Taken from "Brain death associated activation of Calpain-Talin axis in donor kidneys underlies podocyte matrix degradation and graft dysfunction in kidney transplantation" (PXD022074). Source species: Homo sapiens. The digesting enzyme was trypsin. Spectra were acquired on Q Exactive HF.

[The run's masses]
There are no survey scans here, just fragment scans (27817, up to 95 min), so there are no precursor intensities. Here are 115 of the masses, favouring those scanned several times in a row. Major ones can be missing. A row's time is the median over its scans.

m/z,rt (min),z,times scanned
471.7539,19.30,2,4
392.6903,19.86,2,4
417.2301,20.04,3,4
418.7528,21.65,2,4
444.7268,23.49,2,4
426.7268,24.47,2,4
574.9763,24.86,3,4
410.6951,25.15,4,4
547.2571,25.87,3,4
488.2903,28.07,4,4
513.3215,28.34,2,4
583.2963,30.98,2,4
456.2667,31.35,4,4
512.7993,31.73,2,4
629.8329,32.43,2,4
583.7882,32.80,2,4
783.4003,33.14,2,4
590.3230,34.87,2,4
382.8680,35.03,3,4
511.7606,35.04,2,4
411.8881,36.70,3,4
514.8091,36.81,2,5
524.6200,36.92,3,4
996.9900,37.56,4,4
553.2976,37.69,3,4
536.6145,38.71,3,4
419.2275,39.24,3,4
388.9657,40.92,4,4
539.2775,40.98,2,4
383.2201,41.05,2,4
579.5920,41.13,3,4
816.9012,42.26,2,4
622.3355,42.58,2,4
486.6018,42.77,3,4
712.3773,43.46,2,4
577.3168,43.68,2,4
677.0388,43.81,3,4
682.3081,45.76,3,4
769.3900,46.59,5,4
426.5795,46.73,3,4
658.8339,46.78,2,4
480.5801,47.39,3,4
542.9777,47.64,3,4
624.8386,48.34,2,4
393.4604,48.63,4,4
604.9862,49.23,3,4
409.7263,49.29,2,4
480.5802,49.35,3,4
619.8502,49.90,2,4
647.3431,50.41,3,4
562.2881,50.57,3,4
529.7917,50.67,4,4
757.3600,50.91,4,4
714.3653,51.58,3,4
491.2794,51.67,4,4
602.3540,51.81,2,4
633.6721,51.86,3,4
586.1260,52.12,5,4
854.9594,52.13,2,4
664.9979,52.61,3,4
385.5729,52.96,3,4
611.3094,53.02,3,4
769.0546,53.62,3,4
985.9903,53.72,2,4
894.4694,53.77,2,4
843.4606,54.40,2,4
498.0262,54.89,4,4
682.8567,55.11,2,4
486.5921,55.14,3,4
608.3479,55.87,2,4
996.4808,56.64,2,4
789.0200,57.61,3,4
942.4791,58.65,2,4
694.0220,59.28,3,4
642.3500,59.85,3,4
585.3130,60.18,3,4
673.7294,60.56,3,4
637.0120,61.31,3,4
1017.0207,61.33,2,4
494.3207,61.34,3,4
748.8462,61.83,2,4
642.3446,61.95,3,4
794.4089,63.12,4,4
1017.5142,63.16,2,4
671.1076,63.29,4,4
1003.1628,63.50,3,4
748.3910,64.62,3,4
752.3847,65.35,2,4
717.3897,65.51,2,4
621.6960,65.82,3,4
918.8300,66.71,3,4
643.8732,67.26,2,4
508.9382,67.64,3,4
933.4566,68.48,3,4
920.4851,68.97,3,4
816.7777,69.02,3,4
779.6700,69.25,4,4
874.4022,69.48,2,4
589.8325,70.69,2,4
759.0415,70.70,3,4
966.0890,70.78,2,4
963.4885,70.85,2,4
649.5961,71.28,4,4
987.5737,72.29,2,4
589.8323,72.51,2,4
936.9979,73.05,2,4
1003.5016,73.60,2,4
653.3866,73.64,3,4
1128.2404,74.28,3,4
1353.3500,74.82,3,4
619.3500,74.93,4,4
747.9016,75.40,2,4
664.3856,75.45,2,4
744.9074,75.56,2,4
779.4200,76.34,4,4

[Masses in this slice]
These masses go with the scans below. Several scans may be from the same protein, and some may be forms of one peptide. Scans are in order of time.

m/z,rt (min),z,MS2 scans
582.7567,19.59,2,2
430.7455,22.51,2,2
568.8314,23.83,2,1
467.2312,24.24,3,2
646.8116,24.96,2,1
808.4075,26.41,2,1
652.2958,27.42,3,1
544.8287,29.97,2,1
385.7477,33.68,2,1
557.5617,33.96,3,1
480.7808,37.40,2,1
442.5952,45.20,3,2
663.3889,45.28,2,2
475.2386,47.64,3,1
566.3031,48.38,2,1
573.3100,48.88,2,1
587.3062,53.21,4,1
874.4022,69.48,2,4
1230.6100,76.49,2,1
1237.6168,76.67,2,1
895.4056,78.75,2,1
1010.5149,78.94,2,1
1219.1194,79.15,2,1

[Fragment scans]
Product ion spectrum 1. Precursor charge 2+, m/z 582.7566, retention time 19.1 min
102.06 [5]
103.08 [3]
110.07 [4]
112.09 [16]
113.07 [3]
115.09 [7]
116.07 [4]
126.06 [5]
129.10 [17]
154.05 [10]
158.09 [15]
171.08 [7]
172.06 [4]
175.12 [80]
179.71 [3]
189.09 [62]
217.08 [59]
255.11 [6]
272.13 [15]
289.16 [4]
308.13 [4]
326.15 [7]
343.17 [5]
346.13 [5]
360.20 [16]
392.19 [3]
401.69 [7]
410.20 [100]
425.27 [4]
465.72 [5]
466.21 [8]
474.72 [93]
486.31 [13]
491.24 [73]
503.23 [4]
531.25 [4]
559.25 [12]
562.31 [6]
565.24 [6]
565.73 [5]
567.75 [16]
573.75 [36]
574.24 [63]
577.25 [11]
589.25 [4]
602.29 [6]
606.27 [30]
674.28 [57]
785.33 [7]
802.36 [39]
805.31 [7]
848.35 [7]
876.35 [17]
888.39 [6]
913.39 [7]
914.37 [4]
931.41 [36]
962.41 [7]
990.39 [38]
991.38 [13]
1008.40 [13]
Assignments:
ion	m/z
E immonium	102.06
R-NH3 immonium	112.09
y1-NH3	158.09
y1	175.12
a2	189.09
b2	217.08
y2-NH3	272.13
y2	289.16
y3-NH3	343.17
b3	346.13
y3	360.20
y7-NH3^2+	401.69
y7^2+	410.20
y8-H2O^2+	465.72
y8-NH3^2+	466.21
y8^2+	474.72
y4	491.24
a5	531.25
b5	559.25
prec-H2O^2+	573.75
prec-NH3^2+	574.24
y5-NH3	589.25
y5	606.27
b6	674.28
y7-NH3	802.36
b7	805.31
b8	876.35
y8-NH3	931.41
b9	990.39
Call: SEEGRDMANR [99%]
Source protein: Rho-related GTP-binding protein RhoC (RHOC, P08134)

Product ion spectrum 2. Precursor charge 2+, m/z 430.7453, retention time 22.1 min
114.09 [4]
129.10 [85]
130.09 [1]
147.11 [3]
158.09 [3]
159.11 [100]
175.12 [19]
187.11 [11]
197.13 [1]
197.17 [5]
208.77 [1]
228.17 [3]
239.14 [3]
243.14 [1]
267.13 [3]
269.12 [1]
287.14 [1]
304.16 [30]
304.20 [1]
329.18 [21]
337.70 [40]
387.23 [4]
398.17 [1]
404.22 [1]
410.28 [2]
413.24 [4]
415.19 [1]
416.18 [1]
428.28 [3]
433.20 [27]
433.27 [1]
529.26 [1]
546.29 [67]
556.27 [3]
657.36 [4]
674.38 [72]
Assignments:
ion	m/z
y1-NH3	158.09
a2	159.11
y1	175.12
b2	187.11
int. VK	228.17
int. IE	243.14
y2-NH3	287.14
y2	304.16
y5-NH3^2+	329.18
y5^2+	337.70
y6^2+	387.23
b4-H2O	410.28
y3-H2O	415.19
y3-NH3	416.18
b4	428.28
y3	433.20
y4-NH3	529.26
y4	546.29
y5-NH3	657.36
y5	674.38
Call: SVKIEER [99%]
Source protein: Heme-binding protein 1 (HEBP1, Q9NRV9)

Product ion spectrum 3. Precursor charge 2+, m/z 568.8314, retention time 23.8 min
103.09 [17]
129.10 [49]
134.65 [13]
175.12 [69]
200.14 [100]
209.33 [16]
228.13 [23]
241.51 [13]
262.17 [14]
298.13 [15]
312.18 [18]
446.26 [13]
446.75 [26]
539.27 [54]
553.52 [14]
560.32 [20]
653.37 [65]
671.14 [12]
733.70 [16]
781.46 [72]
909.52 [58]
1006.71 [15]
Assignments:
ion	m/z
y1	175.12
a2	200.14
b2	228.13
y2	312.18
y7-H2O^2+	446.26
y7-NH3^2+	446.75
prec-NH3^2+	560.32
y5	653.37
y6	781.46
y7	909.52
Call: NLQKEVIHR [99%]
Source protein: Peroxisomal acyl-coenzyme A oxidase 1 (ACOX1, Q15067)

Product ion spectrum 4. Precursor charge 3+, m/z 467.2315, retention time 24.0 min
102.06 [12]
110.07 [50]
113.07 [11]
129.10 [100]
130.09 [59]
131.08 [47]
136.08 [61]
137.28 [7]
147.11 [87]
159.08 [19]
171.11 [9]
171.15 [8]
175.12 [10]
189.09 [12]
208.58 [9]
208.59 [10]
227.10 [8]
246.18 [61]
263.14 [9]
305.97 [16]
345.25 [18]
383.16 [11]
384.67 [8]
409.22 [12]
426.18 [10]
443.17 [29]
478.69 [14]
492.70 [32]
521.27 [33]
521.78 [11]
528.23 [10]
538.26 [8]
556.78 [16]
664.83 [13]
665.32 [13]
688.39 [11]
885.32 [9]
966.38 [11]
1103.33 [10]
Assignments:
ion	m/z
E immonium	102.06
H immonium	110.07
y1-H2O	129.10
y1-NH3	130.09
a2	131.08
Y immonium	136.08
y1	147.11
b2	159.08
y2	246.18
int. YV	263.14
y3	345.25
b8^2+	478.69
y8^2+	521.27
b9^2+	528.23
y9^2+	556.78
y11^2+	664.83
Call: ASEAHC(cam)HYVVVK [99%]
Source protein: Peroxisomal acyl-coenzyme A oxidase 1 (ACOX1, Q15067)

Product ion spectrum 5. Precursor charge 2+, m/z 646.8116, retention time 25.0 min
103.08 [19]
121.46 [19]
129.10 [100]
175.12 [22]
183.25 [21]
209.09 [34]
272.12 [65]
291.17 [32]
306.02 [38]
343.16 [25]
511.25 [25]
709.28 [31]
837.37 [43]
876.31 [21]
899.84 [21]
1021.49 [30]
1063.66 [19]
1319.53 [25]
Assignments:
ion	m/z
y1-H2O	129.10
b3	272.12
y3	291.17
b4	343.16
y9^2+	511.25
y6	709.28
y7	837.37
y9	1021.49
Call: DGVALKC(cam)EESGK [90%]
Source protein: Probable gluconokinase (IDNK, Q5T6J7)

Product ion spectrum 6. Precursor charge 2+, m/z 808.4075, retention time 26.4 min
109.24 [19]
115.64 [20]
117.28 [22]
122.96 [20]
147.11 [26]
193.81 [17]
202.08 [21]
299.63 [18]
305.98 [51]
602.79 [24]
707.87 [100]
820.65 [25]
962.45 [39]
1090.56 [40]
Assignments:
ion	m/z
y1	147.11
b2	202.08
y10^2+	602.79
y12^2+	707.87
y8	962.45
b10	1090.56
Call: NSPLNKAEVHESYK [90%]
Source protein: Peroxisomal acyl-coenzyme A oxidase 1 (ACOX1, Q15067)

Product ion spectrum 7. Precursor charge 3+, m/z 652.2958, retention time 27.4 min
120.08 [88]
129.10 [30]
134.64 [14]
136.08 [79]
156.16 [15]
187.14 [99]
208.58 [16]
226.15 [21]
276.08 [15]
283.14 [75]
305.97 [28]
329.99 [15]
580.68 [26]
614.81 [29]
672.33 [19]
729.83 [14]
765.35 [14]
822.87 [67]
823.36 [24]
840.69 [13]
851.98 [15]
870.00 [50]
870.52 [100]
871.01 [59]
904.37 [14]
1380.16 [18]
Assignments:
ion	m/z
F immonium	120.08
y1-H2O	129.10
Y immonium	136.08
a2	283.14
y9^2+	614.81
y10^2+	672.33
y11^2+	729.83
y12^2+	765.35
y13^2+	822.87
Call: FYDADDYHPEENRRK [90%]
Source protein: Probable gluconokinase (IDNK, Q5T6J7)

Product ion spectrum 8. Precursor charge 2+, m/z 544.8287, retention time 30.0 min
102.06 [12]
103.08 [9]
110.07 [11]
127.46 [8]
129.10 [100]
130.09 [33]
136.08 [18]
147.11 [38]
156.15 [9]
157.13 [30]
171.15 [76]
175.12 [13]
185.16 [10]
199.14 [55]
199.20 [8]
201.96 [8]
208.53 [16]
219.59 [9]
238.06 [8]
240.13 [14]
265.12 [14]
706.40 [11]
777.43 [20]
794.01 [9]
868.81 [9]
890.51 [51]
Assignments:
ion	m/z
y1-H2O	129.10
y1-NH3	130.09
y1	147.11
a2	171.15
b2	199.14
y6	706.40
y7	777.43
y8	890.51
Call: VVLAC(cam)SALKK [90%]
Source protein: Probable gluconokinase (IDNK, Q5T6J7)

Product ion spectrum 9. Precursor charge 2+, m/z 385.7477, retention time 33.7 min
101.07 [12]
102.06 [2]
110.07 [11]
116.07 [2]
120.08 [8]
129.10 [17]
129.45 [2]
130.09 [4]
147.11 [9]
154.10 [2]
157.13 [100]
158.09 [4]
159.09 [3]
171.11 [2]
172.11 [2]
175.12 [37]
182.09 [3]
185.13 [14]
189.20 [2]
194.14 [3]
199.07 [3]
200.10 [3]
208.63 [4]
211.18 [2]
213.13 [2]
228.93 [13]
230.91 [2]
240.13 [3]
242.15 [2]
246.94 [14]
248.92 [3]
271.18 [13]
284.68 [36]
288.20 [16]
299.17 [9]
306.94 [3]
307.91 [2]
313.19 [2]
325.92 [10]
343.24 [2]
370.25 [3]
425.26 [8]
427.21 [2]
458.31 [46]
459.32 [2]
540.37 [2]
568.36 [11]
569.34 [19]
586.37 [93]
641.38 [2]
Assignments:
ion	m/z
Q immonium	101.07
a2	157.13
y1-NH3	158.09
int. AV	171.11
int. QA-CO	172.11
y1	175.12
b2	185.13
int. QA	200.10
int. IQ	242.15
y2-NH3	271.18
y2	288.20
int. QAV	299.17
b3	313.19
y3-NH3	370.25
y4	458.31
y5-NH3	569.34
y5	586.37
Call: AIQAVLR [80%] / another sequence or form [20%]
Source protein: Peroxisomal acyl-coenzyme A oxidase 1 (ACOX1, Q15067), if the peptide is right

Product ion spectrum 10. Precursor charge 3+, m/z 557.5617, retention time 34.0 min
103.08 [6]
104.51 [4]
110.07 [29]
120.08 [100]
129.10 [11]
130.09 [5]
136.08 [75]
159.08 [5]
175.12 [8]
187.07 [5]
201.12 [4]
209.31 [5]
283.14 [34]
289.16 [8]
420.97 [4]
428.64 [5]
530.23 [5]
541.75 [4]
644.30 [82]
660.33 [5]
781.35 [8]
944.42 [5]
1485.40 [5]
Assignments:
ion	m/z
H immonium	110.07
F immonium	120.08
Y immonium	136.08
int. DA-CO	159.08
y1	175.12
int. DA	187.07
a2	283.14
y2	289.16
y8^2+	530.23
y5	644.30
y6	781.35
y7	944.42
Call: FYDADDYHPEENR [99%]
Source protein: Probable gluconokinase (IDNK, Q5T6J7)

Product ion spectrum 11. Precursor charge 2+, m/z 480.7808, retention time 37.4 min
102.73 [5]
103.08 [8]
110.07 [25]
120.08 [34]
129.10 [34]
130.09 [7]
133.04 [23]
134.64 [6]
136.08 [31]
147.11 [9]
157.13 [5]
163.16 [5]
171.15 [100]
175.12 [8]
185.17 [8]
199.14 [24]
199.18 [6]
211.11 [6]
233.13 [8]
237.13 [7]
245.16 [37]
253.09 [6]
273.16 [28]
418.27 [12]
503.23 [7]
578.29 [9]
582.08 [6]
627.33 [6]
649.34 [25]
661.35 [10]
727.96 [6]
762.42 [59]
Compared with scan 8, this peptide measures about 128.10 Da lighter. Recurring here: scan 8's b2 and y1. Moved by the same mass: that scan's y6 to 578.29 (y5 here), y7 to 649.34 (y6 here), y8 to 762.42 (y7 here).
Assignments:
ion	m/z
y1-H2O	129.10
y1-NH3	130.09
C(cam) immonium	133.04
y1	147.11
a2	171.15
b2	199.14
y4	418.27
y5	578.29
y6	649.34
y7	762.42
Call: VVLAC(cam)SALK [99%]
Source protein: Probable gluconokinase (IDNK, Q5T6J7)

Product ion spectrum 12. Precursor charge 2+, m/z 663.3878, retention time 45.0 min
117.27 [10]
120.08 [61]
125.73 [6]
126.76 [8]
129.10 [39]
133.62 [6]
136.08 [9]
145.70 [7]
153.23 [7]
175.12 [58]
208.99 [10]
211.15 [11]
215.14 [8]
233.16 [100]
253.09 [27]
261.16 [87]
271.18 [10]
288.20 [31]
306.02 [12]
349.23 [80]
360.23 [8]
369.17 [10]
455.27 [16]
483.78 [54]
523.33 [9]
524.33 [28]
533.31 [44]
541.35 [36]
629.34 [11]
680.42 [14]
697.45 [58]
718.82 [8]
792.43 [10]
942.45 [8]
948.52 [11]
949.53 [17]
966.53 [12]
Assignments:
ion	m/z
F immonium	120.08
y1	175.12
int. PL	211.15
a2	233.16
b2	261.16
y6^2+	349.23
b3	360.23
int. VGPD	369.17
y8^2+	455.27
y9^2+	483.78
y4-NH3	524.33
y10^2+	533.31
y4	541.35
b6	629.34
y6-NH3	680.42
y6	697.45
y9-H2O	948.52
y9-NH3	949.53
y9	966.53
Call: FLVGPDGVPLRR [99%]
Source protein: Glutathione peroxidase 1 (GPX1, P07203)

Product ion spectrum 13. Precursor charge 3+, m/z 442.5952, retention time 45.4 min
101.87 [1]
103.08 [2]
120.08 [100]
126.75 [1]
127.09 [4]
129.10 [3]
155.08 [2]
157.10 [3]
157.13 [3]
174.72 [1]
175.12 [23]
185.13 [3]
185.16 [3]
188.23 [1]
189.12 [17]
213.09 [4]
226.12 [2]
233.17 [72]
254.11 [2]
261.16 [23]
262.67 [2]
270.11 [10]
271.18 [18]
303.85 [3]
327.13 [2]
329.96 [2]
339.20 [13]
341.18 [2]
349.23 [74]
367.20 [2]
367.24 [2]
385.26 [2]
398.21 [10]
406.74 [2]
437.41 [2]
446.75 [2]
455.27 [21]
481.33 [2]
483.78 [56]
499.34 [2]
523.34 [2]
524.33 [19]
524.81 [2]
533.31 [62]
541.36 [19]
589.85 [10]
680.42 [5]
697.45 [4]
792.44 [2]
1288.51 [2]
Same neutral mass as scan 12, in a different charge state and at about the same time. Shared peaks include scan 12's b2, y1, y4, y6, y6^2+, y8^2+, y9^2+ and y10^2+.
Assignments:
ion	m/z
F immonium	120.08
int. GP-CO	127.09
int. VG-CO	129.10
int. GP	155.08
int. VG	157.10
y1	175.12
int. PD	213.09
a2	233.17
b2	261.16
y4-NH3^2+	262.67
int. GPD	270.11
y4^2+	271.18
int. GPDG	327.13
y6^2+	349.23
int. PLR	367.24
y7^2+	406.74
y8-NH3^2+	446.75
y8^2+	455.27
y9^2+	483.78
y4-H2O	523.34
y4-NH3	524.33
y10^2+	533.31
y4	541.36
y11^2+	589.85
y6-NH3	680.42
y6	697.45
Call: FLVGPDGVPLRR [99%]
Source protein: Glutathione peroxidase 1 (GPX1, P07203)

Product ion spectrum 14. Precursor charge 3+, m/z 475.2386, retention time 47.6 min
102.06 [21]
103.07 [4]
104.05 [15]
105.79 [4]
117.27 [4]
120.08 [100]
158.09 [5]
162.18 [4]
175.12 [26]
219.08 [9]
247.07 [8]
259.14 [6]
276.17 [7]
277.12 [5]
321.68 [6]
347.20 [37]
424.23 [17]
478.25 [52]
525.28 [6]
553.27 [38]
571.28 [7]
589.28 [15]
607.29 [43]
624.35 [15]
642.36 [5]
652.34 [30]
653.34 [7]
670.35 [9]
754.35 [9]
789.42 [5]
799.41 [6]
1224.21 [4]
Assignments:
ion	m/z
a1	102.06
M immonium	104.05
F immonium	120.08
y1-NH3	158.09
y1	175.12
y2-NH3	259.14
y2	276.17
int. FE	277.12
y3	347.20
b4-H2O	424.23
y4	478.25
b5-H2O	553.27
b5	571.28
y5-H2O	589.28
y5	607.29
b6-H2O	652.34
b6-NH3	653.34
b6	670.35
y6	754.35
b7-H2O	799.41
Call: EGVREVFEMATR [99%]
Source protein: Rho-related GTP-binding protein RhoC (RHOC, P08134)

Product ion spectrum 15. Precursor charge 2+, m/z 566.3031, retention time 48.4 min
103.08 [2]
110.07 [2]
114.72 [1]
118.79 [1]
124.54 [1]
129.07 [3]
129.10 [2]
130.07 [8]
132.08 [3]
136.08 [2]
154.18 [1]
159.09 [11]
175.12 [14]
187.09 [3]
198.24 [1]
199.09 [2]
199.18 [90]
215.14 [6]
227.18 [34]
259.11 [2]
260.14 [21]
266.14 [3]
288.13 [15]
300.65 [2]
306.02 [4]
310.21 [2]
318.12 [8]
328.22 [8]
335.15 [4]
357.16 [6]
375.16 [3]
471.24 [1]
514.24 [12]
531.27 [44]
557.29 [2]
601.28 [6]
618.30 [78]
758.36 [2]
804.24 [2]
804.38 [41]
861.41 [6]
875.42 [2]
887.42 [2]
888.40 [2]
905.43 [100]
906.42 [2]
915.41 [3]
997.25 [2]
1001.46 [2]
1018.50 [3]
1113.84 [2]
Assignments:
ion	m/z
W immonium	159.09
y1	175.12
a2	199.18
int. IT	215.14
b2	227.18
int. TW-CO	260.14
y4^2+	266.14
int. TW	288.13
y5-H2O^2+	300.65
b3-H2O	310.21
y2-NH3	318.12
b3	328.22
y2	335.15
int. PVC(cam)	357.16
y4-NH3	514.24
y4	531.27
y5-NH3	601.28
y5	618.30
y6	804.38
y7-H2O	887.42
y7-NH3	888.40
y7	905.43
Call: LITWSPVC(cam)R [99%]
Source protein: Glutathione peroxidase 1 (GPX1, P07203)

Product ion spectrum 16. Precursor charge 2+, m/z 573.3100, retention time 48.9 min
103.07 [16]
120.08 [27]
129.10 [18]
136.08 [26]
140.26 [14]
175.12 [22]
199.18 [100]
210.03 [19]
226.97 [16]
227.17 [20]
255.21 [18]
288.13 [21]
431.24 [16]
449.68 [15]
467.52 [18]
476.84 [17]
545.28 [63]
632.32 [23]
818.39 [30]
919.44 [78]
Relative to scan 15, the neutral mass is about 14.01 Da heavier. Recurring here: that scan's b2 and y1. Moved by the same mass: that scan's y4 to 545.28, y5 to 632.32, y6 to 818.39, y7 to 919.44.
Assignments:
ion	m/z
y1	175.12
a2	199.18
b2	227.17
int. TW	288.13
y4	545.28
y5	632.32
y6	818.39
y7	919.44
Call: LITWSPVC(pam)R [70%] / another sequence or form [30%]
Source protein: Glutathione peroxidase 1 (GPX1, P07203), if the peptide is right

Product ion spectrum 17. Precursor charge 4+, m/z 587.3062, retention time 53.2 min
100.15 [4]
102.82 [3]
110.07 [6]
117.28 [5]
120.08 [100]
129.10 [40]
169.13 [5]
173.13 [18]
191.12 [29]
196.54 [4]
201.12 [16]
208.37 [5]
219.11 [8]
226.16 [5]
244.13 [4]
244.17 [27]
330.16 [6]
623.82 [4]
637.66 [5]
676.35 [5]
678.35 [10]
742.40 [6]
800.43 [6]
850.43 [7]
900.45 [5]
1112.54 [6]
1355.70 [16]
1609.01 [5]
Assignments:
ion	m/z
F immonium	120.08
y1-H2O	129.10
int. TV-CO	173.13
a2	191.12
int. TV	201.12
b2	219.11
y2-H2O	226.16
int. DK	244.13
y2	244.17
int. TVE	330.16
y18^3+	676.35
y12^2+	678.35
y13^2+	742.40
y15^2+	850.43
y12	1355.70
Call: FATVEVTDKPVDEALREAMPK [90%]
Source protein: Heme-binding protein 1 (HEBP1, Q9NRV9)

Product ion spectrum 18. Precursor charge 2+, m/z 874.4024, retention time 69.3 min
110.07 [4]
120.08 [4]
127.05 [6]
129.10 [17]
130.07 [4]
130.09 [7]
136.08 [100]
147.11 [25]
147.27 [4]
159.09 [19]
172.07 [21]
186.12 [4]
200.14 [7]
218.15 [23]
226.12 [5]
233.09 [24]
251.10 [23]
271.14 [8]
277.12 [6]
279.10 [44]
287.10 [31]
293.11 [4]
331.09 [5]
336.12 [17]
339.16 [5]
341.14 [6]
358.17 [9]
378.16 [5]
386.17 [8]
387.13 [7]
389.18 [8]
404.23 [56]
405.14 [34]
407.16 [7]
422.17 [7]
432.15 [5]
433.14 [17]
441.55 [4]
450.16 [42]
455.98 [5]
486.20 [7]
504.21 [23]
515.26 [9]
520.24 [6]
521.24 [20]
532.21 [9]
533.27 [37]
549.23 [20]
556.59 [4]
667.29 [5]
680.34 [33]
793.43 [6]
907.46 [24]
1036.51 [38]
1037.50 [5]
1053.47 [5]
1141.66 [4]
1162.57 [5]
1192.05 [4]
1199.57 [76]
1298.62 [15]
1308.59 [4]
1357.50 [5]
Assignments:
ion	m/z
F immonium	120.08
y1-H2O	129.10
y1-NH3	130.09
Y immonium	136.08
y1	147.11
W immonium	159.09
int. GN	172.07
y2-H2O	200.14
y2	218.15
a2	251.10
int. GNV	271.14
int. FE	277.12
b2	279.10
int. DGN	287.10
int. YE	293.11
b3	336.12
int. DGNV	386.17
y3	404.23
int. YEN	407.16
a4	422.17
b4-H2O	432.15
b4-NH3	433.14
b4	450.16
y4-H2O	515.26
a5	521.24
b5-NH3	532.21
y4	533.27
b5	549.23
y5	680.34
y6	793.43
y7	907.46
y8	1036.51
y9	1199.57
y10	1298.62
Call: YDGNVYENLFEWAK [99%]
Source protein: Peroxisomal acyl-coenzyme A oxidase 1 (ACOX1, Q15067)

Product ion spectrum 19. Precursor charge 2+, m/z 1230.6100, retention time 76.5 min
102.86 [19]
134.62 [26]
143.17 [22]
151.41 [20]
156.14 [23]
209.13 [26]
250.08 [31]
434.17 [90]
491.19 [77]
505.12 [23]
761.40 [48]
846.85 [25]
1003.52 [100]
Assignments:
ion	m/z
y2	250.08
y4	434.17
y5	491.19
b8	1003.52
Call: RFQTIDIEPDIEALLSQGPSC(cam)A [60%] / another sequence or form [40%]
Source protein: Glutathione peroxidase 1 (GPX1, P07203), if the peptide is right

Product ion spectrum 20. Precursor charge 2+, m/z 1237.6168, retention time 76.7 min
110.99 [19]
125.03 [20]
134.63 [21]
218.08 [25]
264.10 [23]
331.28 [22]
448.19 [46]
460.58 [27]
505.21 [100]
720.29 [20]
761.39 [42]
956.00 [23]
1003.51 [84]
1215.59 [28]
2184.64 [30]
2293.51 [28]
Assignments:
ion	m/z
y2	264.10
y4	448.19
y5	505.21
y7	720.29
b6	761.39
b8	1003.51
b10	1215.59
Call: RFQTIDIEPDIEALLSQGPSC(pam)A [40%] / another sequence or form [60%]
Source protein: Glutathione peroxidase 1 (GPX1, P07203), if the peptide is right

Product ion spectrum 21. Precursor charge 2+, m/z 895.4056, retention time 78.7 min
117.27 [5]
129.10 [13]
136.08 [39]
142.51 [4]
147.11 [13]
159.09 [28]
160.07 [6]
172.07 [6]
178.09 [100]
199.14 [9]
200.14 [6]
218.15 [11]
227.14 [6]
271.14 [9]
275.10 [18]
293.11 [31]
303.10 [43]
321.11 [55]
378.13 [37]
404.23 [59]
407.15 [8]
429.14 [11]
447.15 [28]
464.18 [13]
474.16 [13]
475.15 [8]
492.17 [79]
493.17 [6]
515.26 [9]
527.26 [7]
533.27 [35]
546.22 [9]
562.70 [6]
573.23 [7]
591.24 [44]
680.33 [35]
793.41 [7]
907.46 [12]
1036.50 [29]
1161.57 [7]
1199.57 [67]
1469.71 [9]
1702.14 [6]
Against scan 18, this peptide measures about 42.01 Da heavier. Shared peaks include that scan's y1, y2, y3, y4, y5, y7, y8 and y9. Shifted by that mass: scan 18's b2 to 321.11, b3 to 378.13, b4 to 492.17, b5 to 591.24.
Assignments:
ion	m/z
y1-H2O	129.10
Y immonium	136.08
y1	147.11
W immonium	159.09
int. GN	172.07
a1	178.09
y2	218.15
int. GNV	271.14
a2	293.11
b2-H2O	303.10
b2	321.11
b3	378.13
y3	404.23
int. YEN	407.15
a4	464.18
b4-H2O	474.16
b4-NH3	475.15
b4	492.17
y4-H2O	515.26
y4	533.27
b5-H2O	573.23
b5	591.24
y5	680.33
y7	907.46
y8	1036.50
y9	1199.57
y12	1469.71
Call: (ac)-YDGNVYENLFEWAK [85%] / another sequence or form [15%]
Source protein: Peroxisomal acyl-coenzyme A oxidase 1 (ACOX1, Q15067)

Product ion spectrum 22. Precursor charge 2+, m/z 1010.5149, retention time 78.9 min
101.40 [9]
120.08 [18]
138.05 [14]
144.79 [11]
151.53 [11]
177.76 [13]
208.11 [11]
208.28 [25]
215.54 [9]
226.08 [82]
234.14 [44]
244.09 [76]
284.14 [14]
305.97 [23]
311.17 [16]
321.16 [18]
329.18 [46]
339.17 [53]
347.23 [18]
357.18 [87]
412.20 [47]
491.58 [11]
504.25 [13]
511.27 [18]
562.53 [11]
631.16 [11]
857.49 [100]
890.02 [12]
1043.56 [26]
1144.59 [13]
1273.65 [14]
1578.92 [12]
Assignments:
ion	m/z
F immonium	120.08
b2-H2O	226.08
y2	234.14
b2	244.09
a3	329.18
b3-H2O	339.17
y3	347.23
b3	357.18
b4	504.25
int. PWQV	511.27
y7	857.49
y8	1043.56
y9	1144.59
y10	1273.65
Call: (ac)-NSLFGSVETWPWQVLSK [90%]
Source protein: Heme-binding protein 1 (HEBP1, Q9NRV9)

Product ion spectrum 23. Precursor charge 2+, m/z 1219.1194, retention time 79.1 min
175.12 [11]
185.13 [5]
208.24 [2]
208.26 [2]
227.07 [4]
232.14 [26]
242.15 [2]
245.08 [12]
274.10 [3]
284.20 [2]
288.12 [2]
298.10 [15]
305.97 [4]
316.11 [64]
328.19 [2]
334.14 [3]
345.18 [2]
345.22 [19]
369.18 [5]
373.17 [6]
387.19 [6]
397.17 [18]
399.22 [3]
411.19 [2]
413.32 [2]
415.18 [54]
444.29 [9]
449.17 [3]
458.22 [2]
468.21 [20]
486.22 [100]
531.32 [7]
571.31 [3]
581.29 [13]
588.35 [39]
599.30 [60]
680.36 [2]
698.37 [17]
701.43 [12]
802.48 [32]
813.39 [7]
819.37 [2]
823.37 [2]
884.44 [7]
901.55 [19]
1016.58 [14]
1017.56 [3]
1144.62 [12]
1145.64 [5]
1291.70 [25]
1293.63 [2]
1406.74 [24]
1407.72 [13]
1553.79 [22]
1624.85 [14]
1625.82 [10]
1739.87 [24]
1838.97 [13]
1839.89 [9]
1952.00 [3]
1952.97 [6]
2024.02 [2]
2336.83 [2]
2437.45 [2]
Assignments:
ion	m/z
y1	175.12
int. AL	185.13
b2-H2O	227.07
y2	232.14
int. AVA	242.15
b2	245.08
int. VAL	284.20
a3	288.12
b3-H2O	298.10
b3	316.11
int. LVD	328.19
int. DAF	334.14
y3	345.22
a4	387.19
b4-H2O	397.17
int. ALVD	399.22
b4	415.18
y4	444.29
int. DAFD	449.17
a5	458.22
b5-H2O	468.21
b5	486.22
y5	531.32
a6	571.31
b6-H2O	581.29
y6	588.35
b6	599.30
b7-H2O	680.36
b7	698.37
y7	701.43
y8	802.48
b8	813.39
b9	884.44
y9	901.55
y10	1016.58
y12	1291.70
y13	1406.74
y14	1553.79
y15	1624.85
y16	1739.87
y18	1952.00
Call: (ac)-SDAVALVDAFDFQDVTLGSVLGR [90%]
Source protein: Peroxisomal acyl-coenzyme A oxidase 1 (ACOX1, Q15067)

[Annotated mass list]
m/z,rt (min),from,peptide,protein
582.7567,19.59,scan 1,SEEGRDMANR,RHOC
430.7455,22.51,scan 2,SVKIEER,HEBP1
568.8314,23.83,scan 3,NLQKEVIHR,ACOX1
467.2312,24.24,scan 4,ASEAHC(cam)HYVVVK,ACOX1
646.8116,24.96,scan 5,DGVALKC(cam)EESGK,IDNK
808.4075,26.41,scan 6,NSPLNKAEVHESYK,ACOX1
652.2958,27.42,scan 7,FYDADDYHPEENRRK,IDNK
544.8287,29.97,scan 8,VVLAC(cam)SALKK,IDNK
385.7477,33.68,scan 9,AIQAVLR (uncertain),"ACOX1, if the peptide is right"
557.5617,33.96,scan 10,FYDADDYHPEENR,IDNK
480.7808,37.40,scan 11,VVLAC(cam)SALK,IDNK
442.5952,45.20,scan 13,FLVGPDGVPLRR,GPX1
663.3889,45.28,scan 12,FLVGPDGVPLRR,GPX1
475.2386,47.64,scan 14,EGVREVFEMATR,RHOC
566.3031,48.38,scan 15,LITWSPVC(cam)R,GPX1
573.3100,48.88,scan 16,LITWSPVC(pam)R (uncertain),"GPX1, if the peptide is right"
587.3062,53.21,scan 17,FATVEVTDKPVDEALREAMPK,HEBP1
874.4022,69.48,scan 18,YDGNVYENLFEWAK,ACOX1
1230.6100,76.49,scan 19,RFQTIDIEPDIEALLSQGPSC(cam)A (uncertain),"GPX1, if the peptide is right"
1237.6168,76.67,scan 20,RFQTIDIEPDIEALLSQGPSC(pam)A (only a guess),"GPX1, if the peptide is right"
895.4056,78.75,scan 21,(ac)-YDGNVYENLFEWAK,ACOX1
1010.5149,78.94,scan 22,(ac)-NSLFGSVETWPWQVLSK,HEBP1
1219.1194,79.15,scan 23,(ac)-SDAVALVDAFDFQDVTLGSVLGR,ACOX1

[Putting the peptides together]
- Scans 1 and 14: 2 peptides of Rho-related GTP-binding protein RhoC (RHOC, P08134). These scans cover residues 141-150 and 165-176 of its 193 residues.
- Scans 2, 17 and 22: 3 peptides of Heme-binding protein 1 (HEBP1, Q9NRV9). These scans cover residues 7-23, 41-61 and 119-125 of its 189 residues.
- Scans 3, 4, 6, 18, 21 and 23: 5 peptides of Peroxisomal acyl-coenzyme A oxidase 1 (ACOX1, Q15067). These scans cover residues 501-509, 526-537 and 601-651 of its 660 residues. Scan 9 may belong here too.
- Scans 5, 7, 8, 10 and 11: 5 peptides of Probable gluconokinase (IDNK, Q5T6J7). These scans cover residues 32-46, 79-88 and 99-110 of its 187 residues.
- Scans 12, 13 and 15: 2 peptides of Glutathione peroxidase 1 (GPX1, P07203). These scans cover residues 149-157 and 167-178 of its 203 residues. Scans 16, 19 and 20 may belong here too.